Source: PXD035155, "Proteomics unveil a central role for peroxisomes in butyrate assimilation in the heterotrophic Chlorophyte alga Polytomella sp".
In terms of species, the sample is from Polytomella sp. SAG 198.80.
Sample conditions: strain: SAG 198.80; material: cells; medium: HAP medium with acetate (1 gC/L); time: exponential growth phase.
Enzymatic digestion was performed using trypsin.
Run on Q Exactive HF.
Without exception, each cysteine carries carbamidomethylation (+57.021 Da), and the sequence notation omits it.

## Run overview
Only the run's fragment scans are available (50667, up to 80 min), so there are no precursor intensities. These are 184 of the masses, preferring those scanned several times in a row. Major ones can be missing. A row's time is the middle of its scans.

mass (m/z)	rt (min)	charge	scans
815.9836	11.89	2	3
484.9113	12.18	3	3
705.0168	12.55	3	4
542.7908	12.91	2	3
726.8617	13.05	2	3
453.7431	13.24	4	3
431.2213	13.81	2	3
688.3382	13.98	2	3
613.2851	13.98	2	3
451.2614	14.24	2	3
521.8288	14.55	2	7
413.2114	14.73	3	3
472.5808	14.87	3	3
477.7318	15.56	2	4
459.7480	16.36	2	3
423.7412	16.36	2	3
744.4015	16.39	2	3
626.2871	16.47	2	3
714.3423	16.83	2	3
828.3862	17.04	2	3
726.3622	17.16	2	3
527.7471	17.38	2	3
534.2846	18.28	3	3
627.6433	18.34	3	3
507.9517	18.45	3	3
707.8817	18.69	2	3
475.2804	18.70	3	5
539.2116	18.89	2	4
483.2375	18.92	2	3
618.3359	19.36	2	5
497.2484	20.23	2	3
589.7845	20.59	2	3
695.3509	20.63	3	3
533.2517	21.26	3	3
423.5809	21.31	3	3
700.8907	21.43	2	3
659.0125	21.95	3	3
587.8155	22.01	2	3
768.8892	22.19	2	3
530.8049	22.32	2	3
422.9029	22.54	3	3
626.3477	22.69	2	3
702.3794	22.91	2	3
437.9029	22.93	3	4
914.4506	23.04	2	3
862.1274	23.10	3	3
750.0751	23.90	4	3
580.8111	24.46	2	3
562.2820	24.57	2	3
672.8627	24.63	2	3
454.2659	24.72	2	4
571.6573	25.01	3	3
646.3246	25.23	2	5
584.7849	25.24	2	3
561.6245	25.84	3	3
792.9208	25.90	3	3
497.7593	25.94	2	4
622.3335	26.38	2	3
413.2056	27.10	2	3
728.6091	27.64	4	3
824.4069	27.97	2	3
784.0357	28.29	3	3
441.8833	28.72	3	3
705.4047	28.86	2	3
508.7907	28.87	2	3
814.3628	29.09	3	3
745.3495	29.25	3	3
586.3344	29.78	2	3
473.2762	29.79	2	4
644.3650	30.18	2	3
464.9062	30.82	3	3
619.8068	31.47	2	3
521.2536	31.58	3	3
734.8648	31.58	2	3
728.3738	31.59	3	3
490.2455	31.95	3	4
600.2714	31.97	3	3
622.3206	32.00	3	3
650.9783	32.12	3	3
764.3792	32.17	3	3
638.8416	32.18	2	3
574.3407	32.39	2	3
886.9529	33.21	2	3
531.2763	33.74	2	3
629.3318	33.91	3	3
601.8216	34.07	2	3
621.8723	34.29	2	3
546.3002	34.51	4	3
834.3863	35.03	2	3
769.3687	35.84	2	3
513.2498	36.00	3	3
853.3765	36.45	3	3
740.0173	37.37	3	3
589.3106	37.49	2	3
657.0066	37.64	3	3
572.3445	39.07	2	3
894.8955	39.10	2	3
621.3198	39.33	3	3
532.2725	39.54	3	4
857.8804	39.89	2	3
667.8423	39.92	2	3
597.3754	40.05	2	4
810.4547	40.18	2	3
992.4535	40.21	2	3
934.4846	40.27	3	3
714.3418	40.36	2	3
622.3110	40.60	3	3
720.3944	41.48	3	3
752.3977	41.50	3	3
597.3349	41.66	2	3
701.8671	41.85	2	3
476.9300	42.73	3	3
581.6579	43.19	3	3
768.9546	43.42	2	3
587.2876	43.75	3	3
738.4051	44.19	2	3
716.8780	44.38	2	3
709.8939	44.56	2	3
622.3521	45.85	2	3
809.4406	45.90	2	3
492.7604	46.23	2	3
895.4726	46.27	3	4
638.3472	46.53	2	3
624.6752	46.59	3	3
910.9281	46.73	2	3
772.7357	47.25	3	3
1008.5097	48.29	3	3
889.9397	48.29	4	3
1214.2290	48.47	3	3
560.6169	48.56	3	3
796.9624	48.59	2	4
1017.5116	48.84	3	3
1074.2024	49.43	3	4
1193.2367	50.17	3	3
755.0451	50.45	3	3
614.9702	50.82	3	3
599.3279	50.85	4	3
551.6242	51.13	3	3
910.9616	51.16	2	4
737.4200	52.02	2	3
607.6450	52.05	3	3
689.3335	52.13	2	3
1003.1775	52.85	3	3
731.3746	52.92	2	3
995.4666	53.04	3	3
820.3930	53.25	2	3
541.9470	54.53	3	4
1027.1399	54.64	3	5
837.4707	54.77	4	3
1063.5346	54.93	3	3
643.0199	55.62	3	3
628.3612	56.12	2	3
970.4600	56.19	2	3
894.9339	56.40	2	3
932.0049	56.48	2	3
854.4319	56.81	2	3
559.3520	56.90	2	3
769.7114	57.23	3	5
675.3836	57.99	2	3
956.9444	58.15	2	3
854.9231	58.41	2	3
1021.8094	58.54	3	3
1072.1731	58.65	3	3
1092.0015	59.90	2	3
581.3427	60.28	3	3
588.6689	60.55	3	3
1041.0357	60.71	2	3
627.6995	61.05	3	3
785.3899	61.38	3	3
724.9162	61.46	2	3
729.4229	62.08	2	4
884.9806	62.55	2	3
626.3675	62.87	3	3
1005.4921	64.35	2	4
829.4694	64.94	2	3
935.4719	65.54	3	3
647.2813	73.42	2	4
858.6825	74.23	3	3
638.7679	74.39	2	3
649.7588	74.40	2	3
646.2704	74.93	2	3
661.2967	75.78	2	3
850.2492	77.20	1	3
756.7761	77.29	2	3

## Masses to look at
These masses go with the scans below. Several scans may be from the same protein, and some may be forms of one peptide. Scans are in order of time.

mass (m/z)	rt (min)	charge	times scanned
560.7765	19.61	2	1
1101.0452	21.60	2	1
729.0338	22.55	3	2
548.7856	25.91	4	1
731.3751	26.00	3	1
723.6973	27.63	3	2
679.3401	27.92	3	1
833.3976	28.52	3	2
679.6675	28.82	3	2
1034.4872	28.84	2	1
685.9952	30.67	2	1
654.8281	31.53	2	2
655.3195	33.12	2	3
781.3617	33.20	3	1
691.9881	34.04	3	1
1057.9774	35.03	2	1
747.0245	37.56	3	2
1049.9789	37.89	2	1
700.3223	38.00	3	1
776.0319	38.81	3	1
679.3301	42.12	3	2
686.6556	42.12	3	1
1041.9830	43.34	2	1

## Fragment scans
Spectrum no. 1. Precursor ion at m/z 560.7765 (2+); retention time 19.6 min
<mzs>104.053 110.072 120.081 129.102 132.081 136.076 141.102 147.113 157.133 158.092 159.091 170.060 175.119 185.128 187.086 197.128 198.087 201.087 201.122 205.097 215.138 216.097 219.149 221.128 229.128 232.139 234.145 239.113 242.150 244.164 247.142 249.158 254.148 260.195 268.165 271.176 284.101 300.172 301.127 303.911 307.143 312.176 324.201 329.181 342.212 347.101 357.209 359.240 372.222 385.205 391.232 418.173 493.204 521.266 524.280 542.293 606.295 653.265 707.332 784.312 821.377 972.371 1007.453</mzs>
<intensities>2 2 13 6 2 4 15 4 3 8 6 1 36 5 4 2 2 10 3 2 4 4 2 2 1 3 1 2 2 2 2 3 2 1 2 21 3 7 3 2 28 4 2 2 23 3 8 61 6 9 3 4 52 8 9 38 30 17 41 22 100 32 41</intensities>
Fragment ions: {"821.377": "y7", "493.204": "y4", "1007.453": "y8", "707.332": "y6", "606.295": "y5", "307.143": "y2", "300.172": "b2", "159.091": "immonium W", "129.102": "y1-H2O", "418.173": "y3-H2O", "147.113": "y1", "215.138": "int(TL)", "216.097": "int(NT)", "301.127": "int(WN)", "347.101": "int(GEC)", "329.181": "int(NTL)", "197.128": "int(TL-H2O)", "198.087": "int(NT-H2O)"}
Best match: IWNTLGECK [confident]
From: Guanine nucleotide-binding protein subunit beta-like protein (PPAR00522_LOCUS1000, A0A7S0UK89, Polytomella parva)

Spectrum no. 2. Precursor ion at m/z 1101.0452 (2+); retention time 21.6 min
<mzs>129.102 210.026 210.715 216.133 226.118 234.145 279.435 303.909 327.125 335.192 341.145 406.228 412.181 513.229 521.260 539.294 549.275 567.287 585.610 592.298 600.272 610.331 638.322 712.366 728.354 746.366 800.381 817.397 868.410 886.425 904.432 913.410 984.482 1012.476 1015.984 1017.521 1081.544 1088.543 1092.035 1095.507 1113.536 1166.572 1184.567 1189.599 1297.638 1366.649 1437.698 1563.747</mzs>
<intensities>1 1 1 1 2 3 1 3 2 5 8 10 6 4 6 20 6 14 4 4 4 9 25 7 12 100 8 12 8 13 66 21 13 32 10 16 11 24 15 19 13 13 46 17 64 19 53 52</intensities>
Fragment ions: {"746.366": "y7", "904.432": "y9", "1297.638": "b13", "1437.698": "b15-H2O", "1563.747": "y15", "1184.567": "b12", "1012.476": "b10", "638.322": "b7", "1088.543": "y11", "913.410": "b9", "539.294": "a6", "1366.649": "b14-H2O", "1095.507": "b11-H2O", "1189.599": "y12", "1017.521": "y10", "1092.035": "parent-H2O++", "567.287": "b6", "886.425": "y17++", "984.482": "b20++", "1166.572": "b12-H2O", "1113.536": "b11", "817.397": "y8", "728.354": "b15++", "406.228": "y4", "610.331": "a7", "800.381": "y8-NH3", "341.145": "int(PQD)", "521.260": "y5", "549.275": "b6-H2O", "412.181": "int(APQD)", "335.192": "y3", "513.229": "int(PQDAT)", "234.145": "y2", "226.118": "int(PQ)", "216.133": "y2-H2O", "129.102": "y1-H2O"}
Best match: ATLSGHAGW[Dioxidation]VTAISAPQDATSK [probable]
From: Guanine nucleotide-binding protein subunit beta-like protein (PPAR00522_LOCUS1000, A0A7S0UK89, Polytomella parva)

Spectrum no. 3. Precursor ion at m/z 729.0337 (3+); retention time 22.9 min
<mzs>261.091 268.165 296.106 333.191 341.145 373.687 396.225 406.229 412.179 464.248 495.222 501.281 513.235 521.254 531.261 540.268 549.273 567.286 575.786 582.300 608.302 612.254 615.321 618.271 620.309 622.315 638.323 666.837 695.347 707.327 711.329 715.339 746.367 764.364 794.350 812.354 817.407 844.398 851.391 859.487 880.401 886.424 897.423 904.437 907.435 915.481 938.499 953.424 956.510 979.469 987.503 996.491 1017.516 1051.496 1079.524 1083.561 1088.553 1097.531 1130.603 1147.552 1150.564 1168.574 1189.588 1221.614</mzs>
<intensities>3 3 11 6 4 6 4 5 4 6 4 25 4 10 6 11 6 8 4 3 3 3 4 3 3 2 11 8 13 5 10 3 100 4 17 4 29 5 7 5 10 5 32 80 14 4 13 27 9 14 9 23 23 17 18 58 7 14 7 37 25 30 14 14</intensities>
Relative to scan 2, the neutral mass is about 16.00 Da lighter. The peaks in common include that scan's y4, y5, y7, y8, y9, y10, y11 and y12. Moved by the same mass: that scan's b9 to 897.423, b10 to 996.491, b11 to 1097.531, b12 to 1168.574.
Fragment ions: {"746.367": "y7", "904.437": "y9", "897.423": "b9", "1168.574": "b12", "817.407": "y8", "1150.564": "b12-H2O", "996.491": "b10", "1017.516": "y10", "1079.524": "b11-H2O", "1189.588": "y12", "1097.531": "b11", "695.347": "b8", "638.323": "b7", "540.268": "b11-H2O++", "521.254": "y5", "567.286": "b6", "1088.553": "y11", "549.273": "b11++", "373.687": "y7++", "886.424": "y9-H2O", "406.229": "y4", "341.145": "int(PQD)", "575.786": "b12-H2O++", "412.179": "int(APQD)", "620.309": "b7-H2O", "268.165": "b3-H2O"}
Best match: ATLSGHAGW[Oxidation]VTAISAPQDATSK [likely]
From: Guanine nucleotide-binding protein subunit beta-like protein (PPAR00522_LOCUS1000, A0A7S0UK89, Polytomella parva), if the peptide is right

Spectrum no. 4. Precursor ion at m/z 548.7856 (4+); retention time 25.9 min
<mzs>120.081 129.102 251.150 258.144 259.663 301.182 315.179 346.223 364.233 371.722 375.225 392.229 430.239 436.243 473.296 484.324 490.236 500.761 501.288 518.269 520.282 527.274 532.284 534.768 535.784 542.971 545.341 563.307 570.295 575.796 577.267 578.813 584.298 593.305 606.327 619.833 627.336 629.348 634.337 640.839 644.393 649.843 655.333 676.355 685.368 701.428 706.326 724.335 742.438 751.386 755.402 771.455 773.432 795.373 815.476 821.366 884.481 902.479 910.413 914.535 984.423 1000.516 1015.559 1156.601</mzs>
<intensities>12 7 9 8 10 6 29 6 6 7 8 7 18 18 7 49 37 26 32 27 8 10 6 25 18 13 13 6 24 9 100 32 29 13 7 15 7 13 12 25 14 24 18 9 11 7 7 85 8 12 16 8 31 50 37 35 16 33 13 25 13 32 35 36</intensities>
Fragment ions: {"577.267": "y5", "724.335": "y6", "795.373": "y7", "490.236": "y4", "518.269": "b4", "640.839": "b11-H2O++", "649.843": "b11++", "655.333": "b5", "884.481": "b7", "120.081": "immonium F", "258.144": "int(SVA)", "706.326": "y6-H2O", "606.327": "b10++", "627.336": "a5"}
Best match: RFVDHTKDVLSVAFSSNNR [confident]
From: Guanine nucleotide-binding protein subunit beta-like protein (PPAR00522_LOCUS1000, A0A7S0UK89, Polytomella parva)
Probably mixed in: HILHQLEEVGLVEK [z=3] - b2 251.150, b3 364.233, y3 375.225, b4 501.288, b5 629.348, y6 644.393, b6 742.438, y8 902.479, b8 1000.516, y9 1015.559, b10 1156.601

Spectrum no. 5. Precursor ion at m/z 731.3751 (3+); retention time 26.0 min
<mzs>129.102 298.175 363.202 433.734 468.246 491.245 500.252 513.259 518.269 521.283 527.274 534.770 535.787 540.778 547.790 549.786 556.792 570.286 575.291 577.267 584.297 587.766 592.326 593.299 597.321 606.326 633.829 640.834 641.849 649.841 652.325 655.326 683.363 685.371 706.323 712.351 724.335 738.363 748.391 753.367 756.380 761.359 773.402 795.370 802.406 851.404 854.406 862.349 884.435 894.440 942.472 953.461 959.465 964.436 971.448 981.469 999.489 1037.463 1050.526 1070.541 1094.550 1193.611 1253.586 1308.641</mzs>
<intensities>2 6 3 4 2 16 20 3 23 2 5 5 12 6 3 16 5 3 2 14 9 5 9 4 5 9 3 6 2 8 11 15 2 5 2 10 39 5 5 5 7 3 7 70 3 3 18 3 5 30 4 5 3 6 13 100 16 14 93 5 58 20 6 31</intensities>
The same neutral mass as scan 4, at another charge and at about the same time. The peaks in common include that scan's b4, b5, b10++, b11++, y5, y6 and y7.
Fragment ions: {"981.469": "y9", "795.370": "y7", "1094.550": "y10", "724.335": "y6", "1308.641": "y12", "894.440": "y8", "518.269": "b4", "500.252": "b8++", "1193.611": "y11", "549.786": "b9++", "491.245": "y9++", "999.489": "b8", "655.326": "b5", "577.267": "y5", "606.326": "b10++", "649.841": "b11++", "756.380": "b6", "640.834": "b11-H2O++", "540.778": "b9-H2O++", "964.436": "y9-NH3", "738.363": "b6-H2O", "597.321": "y11++", "433.734": "b7-H2O++", "706.323": "y6-H2O"}
Best match: RFVDHTKDVLSVAFSSNNR [confident]
From: Guanine nucleotide-binding protein subunit beta-like protein (PPAR00522_LOCUS1000, A0A7S0UK89, Polytomella parva)

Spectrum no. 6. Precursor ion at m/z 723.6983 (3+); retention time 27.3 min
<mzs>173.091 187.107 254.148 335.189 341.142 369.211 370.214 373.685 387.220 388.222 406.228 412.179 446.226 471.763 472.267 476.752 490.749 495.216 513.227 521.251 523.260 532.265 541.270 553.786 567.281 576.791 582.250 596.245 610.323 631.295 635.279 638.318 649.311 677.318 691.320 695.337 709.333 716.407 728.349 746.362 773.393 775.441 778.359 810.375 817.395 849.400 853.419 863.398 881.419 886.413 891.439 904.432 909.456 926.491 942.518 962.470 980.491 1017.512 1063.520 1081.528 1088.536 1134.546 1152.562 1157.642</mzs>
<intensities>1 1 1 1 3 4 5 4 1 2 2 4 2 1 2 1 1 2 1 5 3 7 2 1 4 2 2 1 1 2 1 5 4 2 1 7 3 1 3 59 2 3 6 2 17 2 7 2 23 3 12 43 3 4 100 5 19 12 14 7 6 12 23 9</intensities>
Compared with scan 2, the neutral mass is about 32.00 Da lighter. The peaks in common include scan 2's y3, y4, y5, y7, y8, y9, y10 and y11. Moved by the same mass: scan 2's b9 to 881.419, b10 to 980.491, b11 to 1081.528, b12 to 1152.562.
Fragment ions: {"746.362": "y7", "904.432": "y9", "881.419": "b9", "1152.562": "b12", "980.491": "b10", "817.395": "y8", "1063.520": "b11-H2O", "1017.512": "y10", "1134.546": "b12-H2O", "532.265": "b11-H2O++", "695.337": "b8", "853.419": "a9", "1081.528": "b11", "1088.536": "y11", "521.251": "y5", "962.470": "b10-H2O", "638.318": "b7", "373.685": "y7++", "649.311": "y6", "567.281": "b6", "412.179": "int(APQD)", "369.211": "int(ISAP)", "728.349": "y7-H2O", "341.142": "int(PQD)", "886.413": "y9-H2O", "631.295": "y6-H2O", "541.270": "b11++", "406.228": "y4", "863.398": "b9-H2O", "677.318": "b8-H2O", "388.222": "y4-H2O", "576.791": "b12++", "513.227": "int(PQDAT)", "490.749": "b10++", "610.323": "a7", "335.189": "y3", "173.091": "b2"}
Best match: ATLSGHAGWVTAISAPQDATSK [confident]
From: Guanine nucleotide-binding protein subunit beta-like protein (PPAR00522_LOCUS1000, A0A7S0UK89, Polytomella parva)

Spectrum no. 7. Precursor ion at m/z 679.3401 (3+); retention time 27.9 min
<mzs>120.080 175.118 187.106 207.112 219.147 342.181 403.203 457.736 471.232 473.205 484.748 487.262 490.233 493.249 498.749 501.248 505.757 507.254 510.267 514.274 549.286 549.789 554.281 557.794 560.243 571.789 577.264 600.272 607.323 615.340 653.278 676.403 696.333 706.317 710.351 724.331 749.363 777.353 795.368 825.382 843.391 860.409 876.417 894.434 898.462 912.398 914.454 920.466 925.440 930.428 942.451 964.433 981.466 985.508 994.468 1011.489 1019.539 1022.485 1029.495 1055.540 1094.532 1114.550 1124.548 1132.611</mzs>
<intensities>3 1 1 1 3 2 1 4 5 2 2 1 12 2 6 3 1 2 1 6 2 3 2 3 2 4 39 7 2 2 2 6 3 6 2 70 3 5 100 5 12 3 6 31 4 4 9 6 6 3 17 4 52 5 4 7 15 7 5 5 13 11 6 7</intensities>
Compared with scan 5, the neutral mass is about 156.11 Da lighter. Recurring here: scan 5's y5, y6, y7, y8 and y9. Shifted by that mass, divided by the ion's charge: scan 5's b6 to 600.272 (b5 here), b8 to 843.391 (b7 here), b11++ to 571.789 (b10++ here).
Fragment ions: {"795.368": "y7", "724.331": "y6", "981.466": "y9", "577.264": "y5", "894.434": "y8", "942.451": "b8", "843.391": "b7", "490.233": "y4", "600.272": "b5", "706.317": "y6-H2O", "925.440": "b8-NH3", "876.417": "y8-H2O", "777.353": "y7-H2O", "1055.540": "b9", "825.382": "b7-H2O", "571.789": "b10++", "964.433": "y9-NH3", "219.147": "a2", "120.080": "immonium F", "473.205": "y4-NH3", "710.351": "b6-H2O", "560.243": "y5-NH3", "175.118": "y1", "403.203": "y3", "187.106": "int(SV)"}
Best match: FVDHTKDVLSVAFSSNNR [confident]
From: Guanine nucleotide-binding protein subunit beta-like protein (PPAR00522_LOCUS1000, A0A7S0UK89, Polytomella parva)

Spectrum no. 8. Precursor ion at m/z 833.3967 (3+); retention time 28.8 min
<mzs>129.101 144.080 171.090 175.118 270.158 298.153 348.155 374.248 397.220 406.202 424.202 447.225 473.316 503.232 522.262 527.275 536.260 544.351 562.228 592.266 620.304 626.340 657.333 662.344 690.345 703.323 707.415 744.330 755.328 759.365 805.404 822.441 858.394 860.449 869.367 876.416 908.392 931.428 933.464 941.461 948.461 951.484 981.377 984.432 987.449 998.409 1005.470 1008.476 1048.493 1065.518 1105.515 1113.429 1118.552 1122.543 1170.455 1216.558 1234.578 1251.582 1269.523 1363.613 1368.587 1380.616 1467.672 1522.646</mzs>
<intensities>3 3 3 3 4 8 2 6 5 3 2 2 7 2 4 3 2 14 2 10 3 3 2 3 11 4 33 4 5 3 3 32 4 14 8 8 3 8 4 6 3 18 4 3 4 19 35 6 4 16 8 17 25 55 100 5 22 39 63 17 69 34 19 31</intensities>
Fragment ions: {"1122.543": "y10", "1251.582": "y11", "1005.470": "b8", "1380.616": "y12", "707.415": "y6", "822.441": "y7", "1118.552": "b9", "1234.578": "y11-NH3", "951.484": "y8", "1363.613": "y12-NH3", "1065.518": "y9", "544.351": "y5", "690.345": "b6", "1105.515": "y10-NH3", "876.416": "b7", "473.316": "y4", "374.248": "y3", "941.461": "b8-CH4SO", "987.449": "b8-H2O", "1048.493": "y9-NH3", "933.464": "y8-H2O", "527.275": "b5-CH4SO", "175.118": "y1", "805.404": "y7-NH3", "562.228": "int(M[Oxidation]VWE)", "348.155": "int(SIM[Oxidation])", "447.225": "int(SIM[Oxidation]V)", "503.232": "b8++"}
Best match: DKSIM[Oxidation]VWEIEEGNEDYAVAKR [confident]
From: Guanine nucleotide-binding protein subunit beta-like protein (PPAR00522_LOCUS1000, A0A7S0UK89, Polytomella parva)

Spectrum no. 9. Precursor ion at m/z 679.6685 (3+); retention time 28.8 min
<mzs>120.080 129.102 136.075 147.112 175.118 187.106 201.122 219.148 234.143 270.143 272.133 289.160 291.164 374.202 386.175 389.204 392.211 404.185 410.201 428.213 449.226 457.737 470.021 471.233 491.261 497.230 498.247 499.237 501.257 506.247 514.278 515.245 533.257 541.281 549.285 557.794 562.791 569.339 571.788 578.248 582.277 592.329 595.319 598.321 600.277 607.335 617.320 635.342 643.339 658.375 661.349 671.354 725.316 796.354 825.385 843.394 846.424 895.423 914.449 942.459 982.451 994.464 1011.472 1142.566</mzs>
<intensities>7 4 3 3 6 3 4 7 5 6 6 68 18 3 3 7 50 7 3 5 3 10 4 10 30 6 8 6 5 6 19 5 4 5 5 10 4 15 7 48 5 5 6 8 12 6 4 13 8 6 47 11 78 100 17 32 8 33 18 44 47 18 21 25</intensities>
Against scan 7, this peptide measures about 0.99 Da heavier. The peaks in common include scan 7's b5, b7, b8, b10++ and y1. Shifted by that mass: that scan's y3 to 404.185, y5 to 578.248, y6 to 725.316, y7 to 796.354, y8 to 895.423.
Fragment ions: {"796.354": "y7", "725.316": "y6", "289.160": "y2", "578.248": "y5", "982.451": "y9", "942.459": "b8", "895.423": "y8", "843.394": "b7", "1142.566": "b10", "825.385": "b7-H2O", "600.277": "b5", "219.148": "a2", "571.788": "b10++", "120.080": "immonium F", "404.185": "y3", "175.118": "y1", "272.133": "y2-NH3", "562.791": "b10-H2O++", "201.122": "int(LS)", "187.106": "int(SV)", "386.175": "y3-H2O"}
Best match: FVDHTKDVLSVAFSSN[Deamidated]NR [confident]
From: Guanine nucleotide-binding protein subunit beta-like protein (PPAR00522_LOCUS1000, A0A7S0UK89, Polytomella parva)

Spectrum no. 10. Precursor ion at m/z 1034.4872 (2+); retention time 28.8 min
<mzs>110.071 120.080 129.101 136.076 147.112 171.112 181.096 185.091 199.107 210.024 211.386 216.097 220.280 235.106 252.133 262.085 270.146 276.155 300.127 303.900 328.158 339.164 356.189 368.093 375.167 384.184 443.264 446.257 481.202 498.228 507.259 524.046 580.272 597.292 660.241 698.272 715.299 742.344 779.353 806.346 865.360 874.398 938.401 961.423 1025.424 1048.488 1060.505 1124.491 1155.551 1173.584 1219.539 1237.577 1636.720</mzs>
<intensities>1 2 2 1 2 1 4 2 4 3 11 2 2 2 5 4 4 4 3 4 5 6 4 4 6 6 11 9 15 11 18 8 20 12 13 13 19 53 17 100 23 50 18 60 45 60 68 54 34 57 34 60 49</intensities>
Fragment ions: {"806.346": "y6-H2O", "1060.505": "y10-CH4SO", "1237.577": "y11", "1173.584": "y11-CH4SO", "1124.491": "y10", "874.398": "y8-CH4SO", "1025.424": "y9", "715.299": "b7-NH3", "938.401": "y8", "507.259": "y4", "597.292": "int(PTANNV)", "498.228": "int(PTANN)", "384.184": "int(PTAN)", "328.158": "int(NNV)", "300.127": "int(ANN)", "147.112": "y1", "129.101": "y1-H2O", "120.080": "immonium F", "235.106": "b2"}
Best match: FSPTANNVIVSGGW[Oxidation]DNM[Oxidation]VK [unlikely]
From: Guanine nucleotide-binding protein subunit beta-like protein (PPAR00522_LOCUS1000, A0A7S0UK89, Polytomella parva), if the peptide is right

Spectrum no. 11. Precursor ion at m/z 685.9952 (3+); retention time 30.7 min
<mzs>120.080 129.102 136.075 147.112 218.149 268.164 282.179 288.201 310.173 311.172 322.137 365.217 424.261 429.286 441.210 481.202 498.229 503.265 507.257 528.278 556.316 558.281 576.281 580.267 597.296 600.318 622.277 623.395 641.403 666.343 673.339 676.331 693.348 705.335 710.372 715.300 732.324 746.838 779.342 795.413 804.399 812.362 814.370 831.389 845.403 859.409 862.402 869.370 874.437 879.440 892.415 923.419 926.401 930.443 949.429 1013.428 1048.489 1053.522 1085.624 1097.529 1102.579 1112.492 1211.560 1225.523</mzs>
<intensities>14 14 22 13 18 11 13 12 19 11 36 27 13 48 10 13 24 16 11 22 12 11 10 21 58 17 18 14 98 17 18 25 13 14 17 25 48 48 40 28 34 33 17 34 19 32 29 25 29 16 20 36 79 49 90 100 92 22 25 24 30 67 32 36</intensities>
Fragment ions: {"1013.428": "y9", "949.429": "y9-CH4SO", "926.401": "y8", "1112.492": "y10", "597.296": "int(PTANNV)", "732.324": "b7", "831.389": "b8", "812.362": "y6", "862.402": "y8-CH4SO", "869.370": "y7", "715.300": "b7-NH3", "498.229": "int(PTANN)", "622.277": "y5", "814.370": "b8-NH3", "129.102": "y1-H2O", "120.080": "immonium F", "147.112": "y1", "558.281": "y5-CH4SO", "507.257": "y4"}
Best match: FSPTANNVIVSGGW[Trp->Kynurenin]DNM[Oxidation]VK [probable]
From: Guanine nucleotide-binding protein subunit beta-like protein (PPAR00522_LOCUS1000, A0A7S0UK89, Polytomella parva)

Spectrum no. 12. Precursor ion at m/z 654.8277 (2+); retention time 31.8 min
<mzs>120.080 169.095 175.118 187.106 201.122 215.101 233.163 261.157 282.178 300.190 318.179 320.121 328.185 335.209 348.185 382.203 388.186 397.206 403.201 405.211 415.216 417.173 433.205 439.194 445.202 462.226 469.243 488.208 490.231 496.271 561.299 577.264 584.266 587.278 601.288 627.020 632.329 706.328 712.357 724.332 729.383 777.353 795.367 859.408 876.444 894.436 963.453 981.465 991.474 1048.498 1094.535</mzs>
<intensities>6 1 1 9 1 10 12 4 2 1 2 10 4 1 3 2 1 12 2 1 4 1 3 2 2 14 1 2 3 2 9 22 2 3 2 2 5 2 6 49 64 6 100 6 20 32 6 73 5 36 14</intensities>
Compared with scan 7, the neutral mass is about 727.36 Da lighter. The peaks in common include that scan's y1, y3, y4, y5, y6, y7, y8 and y9. Shifted by that mass: scan 7's b9 to 328.185 (b3 here).
Fragment ions: {"795.367": "y7", "981.465": "y9", "724.332": "y6", "894.436": "y8", "577.264": "y5", "397.206": "b4-H2O", "215.101": "b2", "187.106": "a2", "120.080": "immonium F", "777.353": "y7-H2O", "963.453": "y9-H2O", "328.185": "b3", "415.216": "b4", "490.231": "y4", "496.271": "b5-H2O", "403.201": "y3", "318.179": "int(VAF)", "175.118": "y1", "300.190": "a3", "201.122": "int(LS)", "405.211": "int(SVAF)"}
Best match: DVLSVAFSSNNR [confident]
From: Guanine nucleotide-binding protein subunit beta-like protein (PPAR00522_LOCUS1000, A0A7S0UK89, Polytomella parva)

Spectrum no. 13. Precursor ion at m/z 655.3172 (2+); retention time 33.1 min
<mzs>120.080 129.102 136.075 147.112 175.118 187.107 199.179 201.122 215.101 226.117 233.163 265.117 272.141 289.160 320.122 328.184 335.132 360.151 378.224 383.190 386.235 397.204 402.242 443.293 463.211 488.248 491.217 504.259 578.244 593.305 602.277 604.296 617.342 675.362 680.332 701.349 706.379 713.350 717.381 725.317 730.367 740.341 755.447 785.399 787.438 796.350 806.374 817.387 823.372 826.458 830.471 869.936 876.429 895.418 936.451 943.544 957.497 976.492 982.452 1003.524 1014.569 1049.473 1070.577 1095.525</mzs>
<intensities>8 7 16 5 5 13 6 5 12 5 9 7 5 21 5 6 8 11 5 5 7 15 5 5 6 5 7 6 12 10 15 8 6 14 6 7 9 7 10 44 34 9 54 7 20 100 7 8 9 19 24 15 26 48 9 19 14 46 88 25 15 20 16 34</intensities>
Compared with scan 12, the neutral mass is about 0.98 Da heavier. Shared peaks include scan 12's b2, b3 and y1. Shifted by that mass: scan 12's y4 to 491.217, y5 to 578.244, y6 to 725.317, y7 to 796.350, y8 to 895.418.
Fragment ions: {"796.350": "y7", "982.452": "y9", "895.418": "y8", "725.317": "y6", "1095.525": "y10", "289.160": "y2", "397.204": "b4-H2O", "187.107": "a2", "578.244": "y5", "215.101": "b2", "120.080": "immonium F", "491.217": "y4", "328.184": "b3", "175.118": "y1", "201.122": "int(LS)"}
Best match: DVLSVAFSSN[Deamidated]NR [probable] / DVLSVAFSSNN[Deamidated]R [unlikely]
From: Guanine nucleotide-binding protein subunit beta-like protein (PPAR00522_LOCUS1000, A0A7S0UK89, Polytomella parva)

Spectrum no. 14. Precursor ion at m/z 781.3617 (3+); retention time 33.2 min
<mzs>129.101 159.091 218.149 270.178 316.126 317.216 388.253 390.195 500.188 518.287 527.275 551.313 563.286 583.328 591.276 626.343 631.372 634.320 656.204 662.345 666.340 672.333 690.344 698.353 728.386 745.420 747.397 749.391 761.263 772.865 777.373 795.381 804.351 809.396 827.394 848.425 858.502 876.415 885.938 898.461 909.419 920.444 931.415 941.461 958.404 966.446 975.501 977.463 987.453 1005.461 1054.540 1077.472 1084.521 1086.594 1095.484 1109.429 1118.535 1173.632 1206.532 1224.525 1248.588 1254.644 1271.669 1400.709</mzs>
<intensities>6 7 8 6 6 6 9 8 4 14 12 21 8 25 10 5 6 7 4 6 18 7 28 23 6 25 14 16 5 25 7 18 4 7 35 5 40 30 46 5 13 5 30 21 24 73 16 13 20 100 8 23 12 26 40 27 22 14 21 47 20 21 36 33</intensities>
Relative to scan 8, the neutral mass is about 156.11 Da lighter. Shared peaks include that scan's b6, b7, b8 and b9. Shifted by that mass: scan 8's y3 to 218.149 (y2 here), y4 to 317.216 (y3 here), y5 to 388.253 (y4 here), y6 to 551.313 (y5 here), y7 to 666.340 (y6 here).
Fragment ions: {"1005.461": "b8", "966.446": "y9", "1224.525": "y11", "1095.484": "y10", "876.415": "b7", "690.344": "b6", "1077.472": "y10-H2O", "1118.535": "b9", "1206.532": "y11-H2O", "941.461": "b8-CH4SO", "551.313": "y5", "987.453": "b8-H2O", "795.381": "y7", "666.340": "y6", "909.419": "y8", "977.463": "a8", "527.275": "b5-CH4SO", "591.276": "b5", "388.253": "y4", "1054.540": "b9-CH4SO", "218.149": "y2", "159.091": "immonium W", "777.373": "y7-H2O", "672.333": "b6-H2O", "129.101": "y1-H2O", "317.216": "y3", "316.126": "int(WE)", "662.345": "a6", "848.425": "a7", "626.343": "b6-CH4SO"}
Best match: DKSIM[Oxidation]VWEIEEGNEDYAVAK [confident]
From: Guanine nucleotide-binding protein subunit beta-like protein (PPAR00522_LOCUS1000, A0A7S0UK89, Polytomella parva)

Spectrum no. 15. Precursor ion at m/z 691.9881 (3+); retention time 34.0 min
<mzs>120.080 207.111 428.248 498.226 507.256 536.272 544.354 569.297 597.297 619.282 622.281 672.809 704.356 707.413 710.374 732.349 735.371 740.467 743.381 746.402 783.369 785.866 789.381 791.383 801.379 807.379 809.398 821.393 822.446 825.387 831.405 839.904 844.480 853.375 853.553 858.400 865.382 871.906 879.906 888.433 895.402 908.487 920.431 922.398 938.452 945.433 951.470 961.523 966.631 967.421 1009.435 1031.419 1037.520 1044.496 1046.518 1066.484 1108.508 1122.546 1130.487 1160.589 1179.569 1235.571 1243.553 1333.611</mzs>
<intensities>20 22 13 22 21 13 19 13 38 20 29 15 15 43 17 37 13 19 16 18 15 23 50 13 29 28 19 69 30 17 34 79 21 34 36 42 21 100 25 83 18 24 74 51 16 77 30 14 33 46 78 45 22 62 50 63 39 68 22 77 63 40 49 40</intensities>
Fragment ions: no ion series assigned
Best match: unknown

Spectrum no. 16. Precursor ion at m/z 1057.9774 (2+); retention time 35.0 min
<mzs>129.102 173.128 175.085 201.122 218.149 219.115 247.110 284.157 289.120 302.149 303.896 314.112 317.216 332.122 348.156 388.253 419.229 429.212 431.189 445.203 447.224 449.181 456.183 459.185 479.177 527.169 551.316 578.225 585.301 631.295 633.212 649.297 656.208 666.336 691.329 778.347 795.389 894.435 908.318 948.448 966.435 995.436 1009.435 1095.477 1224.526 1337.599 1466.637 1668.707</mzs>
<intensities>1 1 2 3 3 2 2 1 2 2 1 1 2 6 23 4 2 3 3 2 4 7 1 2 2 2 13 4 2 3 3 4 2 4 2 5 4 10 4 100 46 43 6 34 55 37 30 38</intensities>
Relative to scan 14, the neutral mass is about 227.12 Da lighter. The peaks in common include scan 14's y3, y4, y5, y6, y7, y9, y10 and y11. Moved by the same mass: scan 14's b7 to 649.297 (b5 here), b8 to 778.347 (b6 here).
Fragment ions: {"948.448": "y9-H2O", "1224.526": "y11", "966.435": "y9", "1668.707": "y14", "1337.599": "y12", "1095.477": "y10", "1466.637": "y13", "348.156": "b3", "551.316": "y5", "449.181": "int(M[Oxidation]VW[Oxidation])", "332.122": "int(W[Oxidation]E)", "778.347": "b6", "578.225": "int(M[Oxidation]VW[Oxidation]E)", "388.253": "y4", "447.224": "b4", "649.297": "b5", "795.389": "y7", "666.336": "y6", "431.189": "int(VW[Oxidation]E)", "631.295": "b5-H2O", "201.122": "b2", "218.149": "y2", "429.212": "b4-H2O", "585.301": "b5-CH4SO", "219.115": "int(M[Oxidation]V-CO)", "445.203": "int(W[Oxidation]EI)", "317.216": "y3", "419.229": "a4", "247.110": "int(M[Oxidation]V)", "479.177": "int(EDYA)", "302.149": "int(VW[Oxidation])", "173.128": "a2", "314.112": "int(W[Oxidation]E-H2O)", "284.157": "b3-CH4SO", "129.102": "y1-H2O"}
Best match: SIM[Oxidation]VW[Oxidation]EIEEGNEDYAVAK [probable]
From: Guanine nucleotide-binding protein subunit beta-like protein (PPAR00522_LOCUS1000, A0A7S0UK89, Polytomella parva)

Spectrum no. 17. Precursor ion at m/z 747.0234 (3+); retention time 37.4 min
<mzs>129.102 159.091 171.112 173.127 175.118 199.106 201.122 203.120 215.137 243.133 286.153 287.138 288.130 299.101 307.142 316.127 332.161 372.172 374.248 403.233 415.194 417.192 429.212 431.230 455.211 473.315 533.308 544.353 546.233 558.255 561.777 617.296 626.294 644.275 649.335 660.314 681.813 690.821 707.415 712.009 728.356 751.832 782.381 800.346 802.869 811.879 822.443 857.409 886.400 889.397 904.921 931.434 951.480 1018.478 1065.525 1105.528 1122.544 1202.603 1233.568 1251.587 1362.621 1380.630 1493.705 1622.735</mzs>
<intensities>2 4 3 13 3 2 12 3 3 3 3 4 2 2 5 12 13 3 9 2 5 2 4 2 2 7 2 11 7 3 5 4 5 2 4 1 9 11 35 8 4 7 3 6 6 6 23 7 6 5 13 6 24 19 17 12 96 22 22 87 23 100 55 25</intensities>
Relative to scan 8, the neutral mass is about 259.12 Da lighter. The peaks in common include that scan's y5, y6, y7, y8, y9, y10, y11 and y12. Shifted by that mass: that scan's b6 to 431.230 (b4 here).
Fragment ions: {"1380.630": "y12", "1122.544": "y10", "1251.587": "y11", "1493.705": "y13", "707.415": "y6", "951.480": "y8", "1362.621": "y12-H2O", "822.443": "y7", "1233.568": "y11-H2O", "1065.525": "y9", "332.161": "b3", "904.921": "y15++", "173.127": "a2", "201.122": "b2", "316.127": "int(WE)", "1105.528": "y10-NH3", "690.821": "y12++", "544.353": "y5", "374.248": "y3", "681.813": "y12-H2O++", "546.233": "int(MVWE)", "473.315": "y4", "811.879": "y14++", "802.869": "y14-H2O++", "626.294": "y11++", "415.194": "int(VWE)", "561.777": "y10++", "617.296": "y11-H2O++", "159.091": "immonium W", "429.212": "int(WEI)", "171.112": "int(AV)", "175.118": "y1", "215.137": "int(EI-CO)", "286.153": "int(VW)", "558.255": "int(WEIE)", "372.172": "int(EIE)", "243.133": "int(EI)", "431.230": "b4", "288.130": "int(WE-CO)", "403.233": "a4", "417.192": "int(MVW)"}
Best match: SIMVWEIEEGNEDYAVAKR [confident]
From: Guanine nucleotide-binding protein subunit beta-like protein (PPAR00522_LOCUS1000, A0A7S0UK89, Polytomella parva)

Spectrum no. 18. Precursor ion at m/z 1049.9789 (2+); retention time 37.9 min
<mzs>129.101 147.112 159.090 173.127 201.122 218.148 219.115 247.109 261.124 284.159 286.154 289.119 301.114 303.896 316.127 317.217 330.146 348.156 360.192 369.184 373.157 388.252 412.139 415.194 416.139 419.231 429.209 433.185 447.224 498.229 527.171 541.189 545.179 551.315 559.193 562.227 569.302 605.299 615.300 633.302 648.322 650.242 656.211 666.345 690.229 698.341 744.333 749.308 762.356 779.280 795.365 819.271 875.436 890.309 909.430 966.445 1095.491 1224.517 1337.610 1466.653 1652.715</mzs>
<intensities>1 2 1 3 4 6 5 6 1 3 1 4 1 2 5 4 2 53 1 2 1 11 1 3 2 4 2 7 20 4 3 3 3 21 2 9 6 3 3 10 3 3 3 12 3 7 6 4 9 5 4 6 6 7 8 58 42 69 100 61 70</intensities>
Against scan 16, this peptide measures about 16.00 Da lighter. Shared peaks include that scan's y3, y4, y5, y6, y9, y10, y12 and y13. Moved by the same mass: that scan's b5 to 633.302.
Fragment ions: {"1337.610": "y12", "1466.653": "y13", "966.445": "y9", "348.156": "b3", "1095.491": "y10", "551.315": "y5", "447.224": "b4", "666.345": "y6", "388.252": "y4", "633.302": "b5", "562.227": "int(M[Oxidation]VWE)", "909.430": "y8", "433.185": "int(M[Oxidation]VW)", "698.341": "b6-CH4SO", "569.302": "b5-CH4SO", "218.148": "y2", "744.333": "b6-H2O", "247.109": "int(M[Oxidation]V)", "875.436": "b7", "219.115": "int(M[Oxidation]V-CO)", "316.127": "int(WE)", "317.217": "y3", "201.122": "b2", "419.231": "a4", "415.194": "int(VWE)", "284.159": "b3-CH4SO", "173.127": "a2", "429.209": "b4-H2O", "330.146": "b3-H2O", "416.139": "int(GNED)", "147.112": "y1", "159.090": "immonium W", "286.154": "int(VW)", "360.192": "int(IM[Oxidation]V)", "301.114": "int(EGN)", "261.124": "int(IM[Oxidation])", "129.101": "y1-H2O"}
Best match: SIM[Oxidation]VWEIEEGNEDYAVAK [confident]
From: Guanine nucleotide-binding protein subunit beta-like protein (PPAR00522_LOCUS1000, A0A7S0UK89, Polytomella parva)

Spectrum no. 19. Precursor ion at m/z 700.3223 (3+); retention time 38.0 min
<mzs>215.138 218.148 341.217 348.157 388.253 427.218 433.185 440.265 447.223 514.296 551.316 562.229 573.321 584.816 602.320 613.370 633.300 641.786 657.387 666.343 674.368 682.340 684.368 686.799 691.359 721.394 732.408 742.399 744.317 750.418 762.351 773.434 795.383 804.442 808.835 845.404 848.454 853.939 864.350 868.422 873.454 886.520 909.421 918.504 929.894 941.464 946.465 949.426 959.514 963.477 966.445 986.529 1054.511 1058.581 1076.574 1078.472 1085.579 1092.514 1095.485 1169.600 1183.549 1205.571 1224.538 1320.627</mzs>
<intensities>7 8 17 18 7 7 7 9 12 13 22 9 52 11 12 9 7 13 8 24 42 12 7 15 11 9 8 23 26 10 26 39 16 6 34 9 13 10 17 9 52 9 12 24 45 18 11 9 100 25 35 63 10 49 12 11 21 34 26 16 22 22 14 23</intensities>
The same neutral mass as scan 18, in a different charge state and at about the same time. Shared peaks include that scan's b5, y2, y4, y5, y6, y8, y9 and y10.
Fragment ions: {"966.445": "y9", "1095.485": "y10", "762.351": "b6", "666.343": "y6", "551.316": "y5", "348.157": "b3", "795.383": "y7", "1224.538": "y11", "909.421": "y8", "447.223": "b4", "1078.472": "y10-NH3", "949.426": "y9-NH3", "218.148": "y2", "388.253": "y4", "633.300": "b5"}
Best match: SIM[Oxidation]VWEIEEGNEDYAVAK [confident]
From: Guanine nucleotide-binding protein subunit beta-like protein (PPAR00522_LOCUS1000, A0A7S0UK89, Polytomella parva)

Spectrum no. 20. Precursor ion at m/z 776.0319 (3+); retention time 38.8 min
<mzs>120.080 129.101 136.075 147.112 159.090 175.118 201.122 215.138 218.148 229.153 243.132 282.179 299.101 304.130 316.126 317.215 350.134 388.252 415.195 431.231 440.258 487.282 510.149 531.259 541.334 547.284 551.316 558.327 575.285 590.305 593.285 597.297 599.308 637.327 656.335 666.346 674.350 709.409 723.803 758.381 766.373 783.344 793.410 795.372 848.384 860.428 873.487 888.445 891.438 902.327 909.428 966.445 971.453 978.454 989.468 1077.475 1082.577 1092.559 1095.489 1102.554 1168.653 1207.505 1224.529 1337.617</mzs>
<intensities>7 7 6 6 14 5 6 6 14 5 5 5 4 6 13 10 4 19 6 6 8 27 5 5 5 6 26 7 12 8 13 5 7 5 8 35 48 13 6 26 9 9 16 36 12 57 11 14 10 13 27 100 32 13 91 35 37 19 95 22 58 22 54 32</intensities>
Against scan 14, this peptide measures about 15.99 Da lighter. The peaks in common include scan 14's y3, y4, y5, y6, y8, y9, y10 and y11. Shifted by that mass: scan 14's b5 to 575.285, b6 to 674.350, b7 to 860.428, b8 to 989.468, b9 to 1102.554.
Fragment ions: {"966.445": "y9", "1095.489": "y10", "989.468": "b8", "860.428": "b7", "1224.529": "y11", "674.350": "b6", "1077.475": "y10-H2O", "666.346": "y6", "971.453": "b8-H2O", "1337.617": "y12", "909.428": "y8", "551.316": "y5", "1102.554": "b9", "1207.505": "y11-NH3", "388.252": "y4", "159.090": "immonium W", "218.148": "y2", "316.126": "int(WE)", "575.285": "b5", "317.215": "y3", "656.335": "b6-H2O", "129.101": "y1-H2O", "147.112": "y1", "547.284": "a5", "431.231": "int(SIMV)", "136.075": "immonium Y", "415.195": "int(VWE)", "215.138": "int(EI-CO)", "201.122": "y2-NH3", "243.132": "int(EI)", "350.134": "int(DYA)"}
Best match: DKSIMVWEIEEGNEDYAVAK [confident]
From: Guanine nucleotide-binding protein subunit beta-like protein (PPAR00522_LOCUS1000, A0A7S0UK89, Polytomella parva)

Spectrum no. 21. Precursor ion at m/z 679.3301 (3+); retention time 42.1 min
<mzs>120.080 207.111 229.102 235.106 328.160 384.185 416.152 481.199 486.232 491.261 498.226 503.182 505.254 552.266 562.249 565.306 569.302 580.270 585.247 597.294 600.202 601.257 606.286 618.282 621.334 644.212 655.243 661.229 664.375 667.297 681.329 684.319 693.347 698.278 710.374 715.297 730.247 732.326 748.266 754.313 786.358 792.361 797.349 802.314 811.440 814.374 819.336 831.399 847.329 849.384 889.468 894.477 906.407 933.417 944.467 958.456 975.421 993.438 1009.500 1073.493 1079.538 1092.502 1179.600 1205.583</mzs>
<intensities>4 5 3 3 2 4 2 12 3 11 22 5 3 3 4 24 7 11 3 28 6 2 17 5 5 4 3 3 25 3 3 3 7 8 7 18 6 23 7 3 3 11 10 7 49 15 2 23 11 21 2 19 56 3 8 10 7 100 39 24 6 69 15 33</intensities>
Compared with scan 11, this peptide measures about 20.00 Da lighter. The peaks in common include that scan's b7 and b8. Moved by the same mass: that scan's y6 to 792.361, y7 to 849.384, y8 to 906.407, y9 to 993.438, y10 to 1092.502.
Fragment ions: {"993.438": "y9", "1092.502": "y10", "906.407": "y8", "1205.583": "y11", "597.294": "int(PTANNV)", "732.326": "b7", "831.399": "b8", "498.226": "int(PTANN)", "849.384": "y7", "715.297": "b7-NH3", "606.286": "y5", "814.374": "b8-NH3", "491.261": "y4", "792.361": "y6", "944.467": "b9", "975.421": "y9-H2O", "207.111": "a2", "618.282": "b6", "384.185": "int(PTAN)", "120.080": "immonium F", "235.106": "b2", "486.232": "b5-H2O", "416.152": "int(WDN)", "601.257": "b6-NH3", "328.160": "int(NNV)"}
Best match: FSPTANNVIVSGGWDNMVK [confident]
From: Guanine nucleotide-binding protein subunit beta-like protein (PPAR00522_LOCUS1000, A0A7S0UK89, Polytomella parva)
Probably mixed in: LGLDM[Oxidation]FVYQVR [z=2] - y4 565.306, y5 664.375, y6 811.440, y8 1073.493

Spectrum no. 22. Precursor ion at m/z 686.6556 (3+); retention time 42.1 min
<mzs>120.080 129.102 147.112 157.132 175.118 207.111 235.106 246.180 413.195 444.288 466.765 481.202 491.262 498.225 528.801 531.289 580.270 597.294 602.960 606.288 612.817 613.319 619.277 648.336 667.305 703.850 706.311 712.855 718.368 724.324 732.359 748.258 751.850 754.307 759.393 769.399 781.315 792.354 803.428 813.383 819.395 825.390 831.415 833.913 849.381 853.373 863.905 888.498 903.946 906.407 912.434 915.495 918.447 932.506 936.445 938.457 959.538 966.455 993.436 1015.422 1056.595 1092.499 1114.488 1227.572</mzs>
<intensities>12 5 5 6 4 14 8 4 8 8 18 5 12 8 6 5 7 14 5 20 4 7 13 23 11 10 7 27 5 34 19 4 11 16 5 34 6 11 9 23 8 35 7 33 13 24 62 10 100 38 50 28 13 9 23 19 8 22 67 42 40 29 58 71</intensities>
Fragment ions: no ion series assigned
Best match: no peptide assigned

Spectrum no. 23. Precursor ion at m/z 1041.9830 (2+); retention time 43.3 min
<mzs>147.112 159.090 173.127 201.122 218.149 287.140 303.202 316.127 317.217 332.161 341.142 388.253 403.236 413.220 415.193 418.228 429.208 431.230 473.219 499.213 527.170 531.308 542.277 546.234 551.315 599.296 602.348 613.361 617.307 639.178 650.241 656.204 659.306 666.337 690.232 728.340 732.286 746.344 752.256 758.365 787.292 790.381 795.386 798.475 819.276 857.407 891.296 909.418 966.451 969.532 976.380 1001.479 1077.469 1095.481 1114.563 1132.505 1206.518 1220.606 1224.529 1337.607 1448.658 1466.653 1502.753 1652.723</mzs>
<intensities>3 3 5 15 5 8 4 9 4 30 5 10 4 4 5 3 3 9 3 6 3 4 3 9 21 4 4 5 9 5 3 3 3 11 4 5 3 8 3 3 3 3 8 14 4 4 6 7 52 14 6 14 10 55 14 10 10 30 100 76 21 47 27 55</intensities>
Against scan 18, the neutral mass is about 15.99 Da lighter. Recurring here: scan 18's y4, y5, y6, y8, y9, y10, y12 and y13. Shifted by that mass: that scan's b3 to 332.161, b4 to 431.230, b5 to 617.307.
Fragment ions: {"1224.529": "y11", "1337.607": "y12", "1095.481": "y10", "1652.723": "y14", "966.451": "y9", "1466.653": "y13", "332.161": "b3", "551.315": "y5", "1448.658": "y13-H2O", "201.122": "b2", "666.337": "y6", "388.253": "y4", "1077.469": "y10-H2O", "1206.518": "y11-H2O", "316.127": "int(WE)", "431.230": "b4", "617.307": "b5", "546.234": "int(MVWE)", "795.386": "y7", "746.344": "b6", "909.418": "y8", "173.127": "a2", "728.340": "b6-H2O", "218.149": "y2", "415.193": "int(VWE)", "403.236": "a4", "413.220": "b4-H2O", "317.217": "y3", "599.296": "b5-H2O", "429.208": "int(WEI)", "159.090": "immonium W", "147.112": "y1"}
Best match: SIMVWEIEEGNEDYAVAK [confident]
From: Guanine nucleotide-binding protein subunit beta-like protein (PPAR00522_LOCUS1000, A0A7S0UK89, Polytomella parva)

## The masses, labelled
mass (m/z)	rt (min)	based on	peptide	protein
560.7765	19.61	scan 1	IWNTLGECK	Guanine nucleotide-binding protein subunit beta-like protein (A0A7S0UK89)
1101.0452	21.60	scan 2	ATLSGHAGW[Dioxidation]VTAISAPQDATSK	Guanine nucleotide-binding protein subunit beta-like protein (A0A7S0UK89)
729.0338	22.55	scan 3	ATLSGHAGW[Oxidation]VTAISAPQDATSK (uncertain)	Guanine nucleotide-binding protein subunit beta-like protein (A0A7S0UK89), if the peptide is right
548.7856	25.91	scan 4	RFVDHTKDVLSVAFSSNNR	Guanine nucleotide-binding protein subunit beta-like protein (A0A7S0UK89)
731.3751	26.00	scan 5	RFVDHTKDVLSVAFSSNNR	Guanine nucleotide-binding protein subunit beta-like protein (A0A7S0UK89)
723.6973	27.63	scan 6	ATLSGHAGWVTAISAPQDATSK	Guanine nucleotide-binding protein subunit beta-like protein (A0A7S0UK89)
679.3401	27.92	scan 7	FVDHTKDVLSVAFSSNNR	Guanine nucleotide-binding protein subunit beta-like protein (A0A7S0UK89)
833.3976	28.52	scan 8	DKSIM[Oxidation]VWEIEEGNEDYAVAKR	Guanine nucleotide-binding protein subunit beta-like protein (A0A7S0UK89)
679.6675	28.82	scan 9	FVDHTKDVLSVAFSSN[Deamidated]NR	Guanine nucleotide-binding protein subunit beta-like protein (A0A7S0UK89)
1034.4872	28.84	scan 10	FSPTANNVIVSGGW[Oxidation]DNM[Oxidation]VK (only a guess)	Guanine nucleotide-binding protein subunit beta-like protein (A0A7S0UK89), if the peptide is right
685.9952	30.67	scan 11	FSPTANNVIVSGGW[Trp->Kynurenin]DNM[Oxidation]VK	Guanine nucleotide-binding protein subunit beta-like protein (A0A7S0UK89)
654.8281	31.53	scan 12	DVLSVAFSSNNR	Guanine nucleotide-binding protein subunit beta-like protein (A0A7S0UK89)
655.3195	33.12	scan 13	DVLSVAFSSN[Deamidated]NR (site uncertain)	Guanine nucleotide-binding protein subunit beta-like protein (A0A7S0UK89)
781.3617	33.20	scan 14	DKSIM[Oxidation]VWEIEEGNEDYAVAK	Guanine nucleotide-binding protein subunit beta-like protein (A0A7S0UK89)
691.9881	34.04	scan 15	unknown	-
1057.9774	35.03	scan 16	SIM[Oxidation]VW[Oxidation]EIEEGNEDYAVAK	Guanine nucleotide-binding protein subunit beta-like protein (A0A7S0UK89)
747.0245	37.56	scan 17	SIMVWEIEEGNEDYAVAKR	Guanine nucleotide-binding protein subunit beta-like protein (A0A7S0UK89)
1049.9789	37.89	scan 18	SIM[Oxidation]VWEIEEGNEDYAVAK	Guanine nucleotide-binding protein subunit beta-like protein (A0A7S0UK89)
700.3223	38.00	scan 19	SIM[Oxidation]VWEIEEGNEDYAVAK	Guanine nucleotide-binding protein subunit beta-like protein (A0A7S0UK89)
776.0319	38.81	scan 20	DKSIMVWEIEEGNEDYAVAK	Guanine nucleotide-binding protein subunit beta-like protein (A0A7S0UK89)
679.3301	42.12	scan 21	FSPTANNVIVSGGWDNMVK	Guanine nucleotide-binding protein subunit beta-like protein (A0A7S0UK89)
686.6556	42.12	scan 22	unknown	-
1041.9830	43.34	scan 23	SIMVWEIEEGNEDYAVAK	Guanine nucleotide-binding protein subunit beta-like protein (A0A7S0UK89)

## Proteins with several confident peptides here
- Scans 1, 2, 4, 5, 6, 7, 8, 9, 11, 12, 13, 14, 16, 17, 18, 19, 20, 21 and 23: 10 peptides of Guanine nucleotide-binding protein subunit beta-like protein (PPAR00522_LOCUS1000, A0A7S0UK89, Polytomella parva). These scans cover residues 9-30, 38-58, 101-119, 132-140 and 159-177 of its 318 residues. Scans 3 and 10 may belong here too.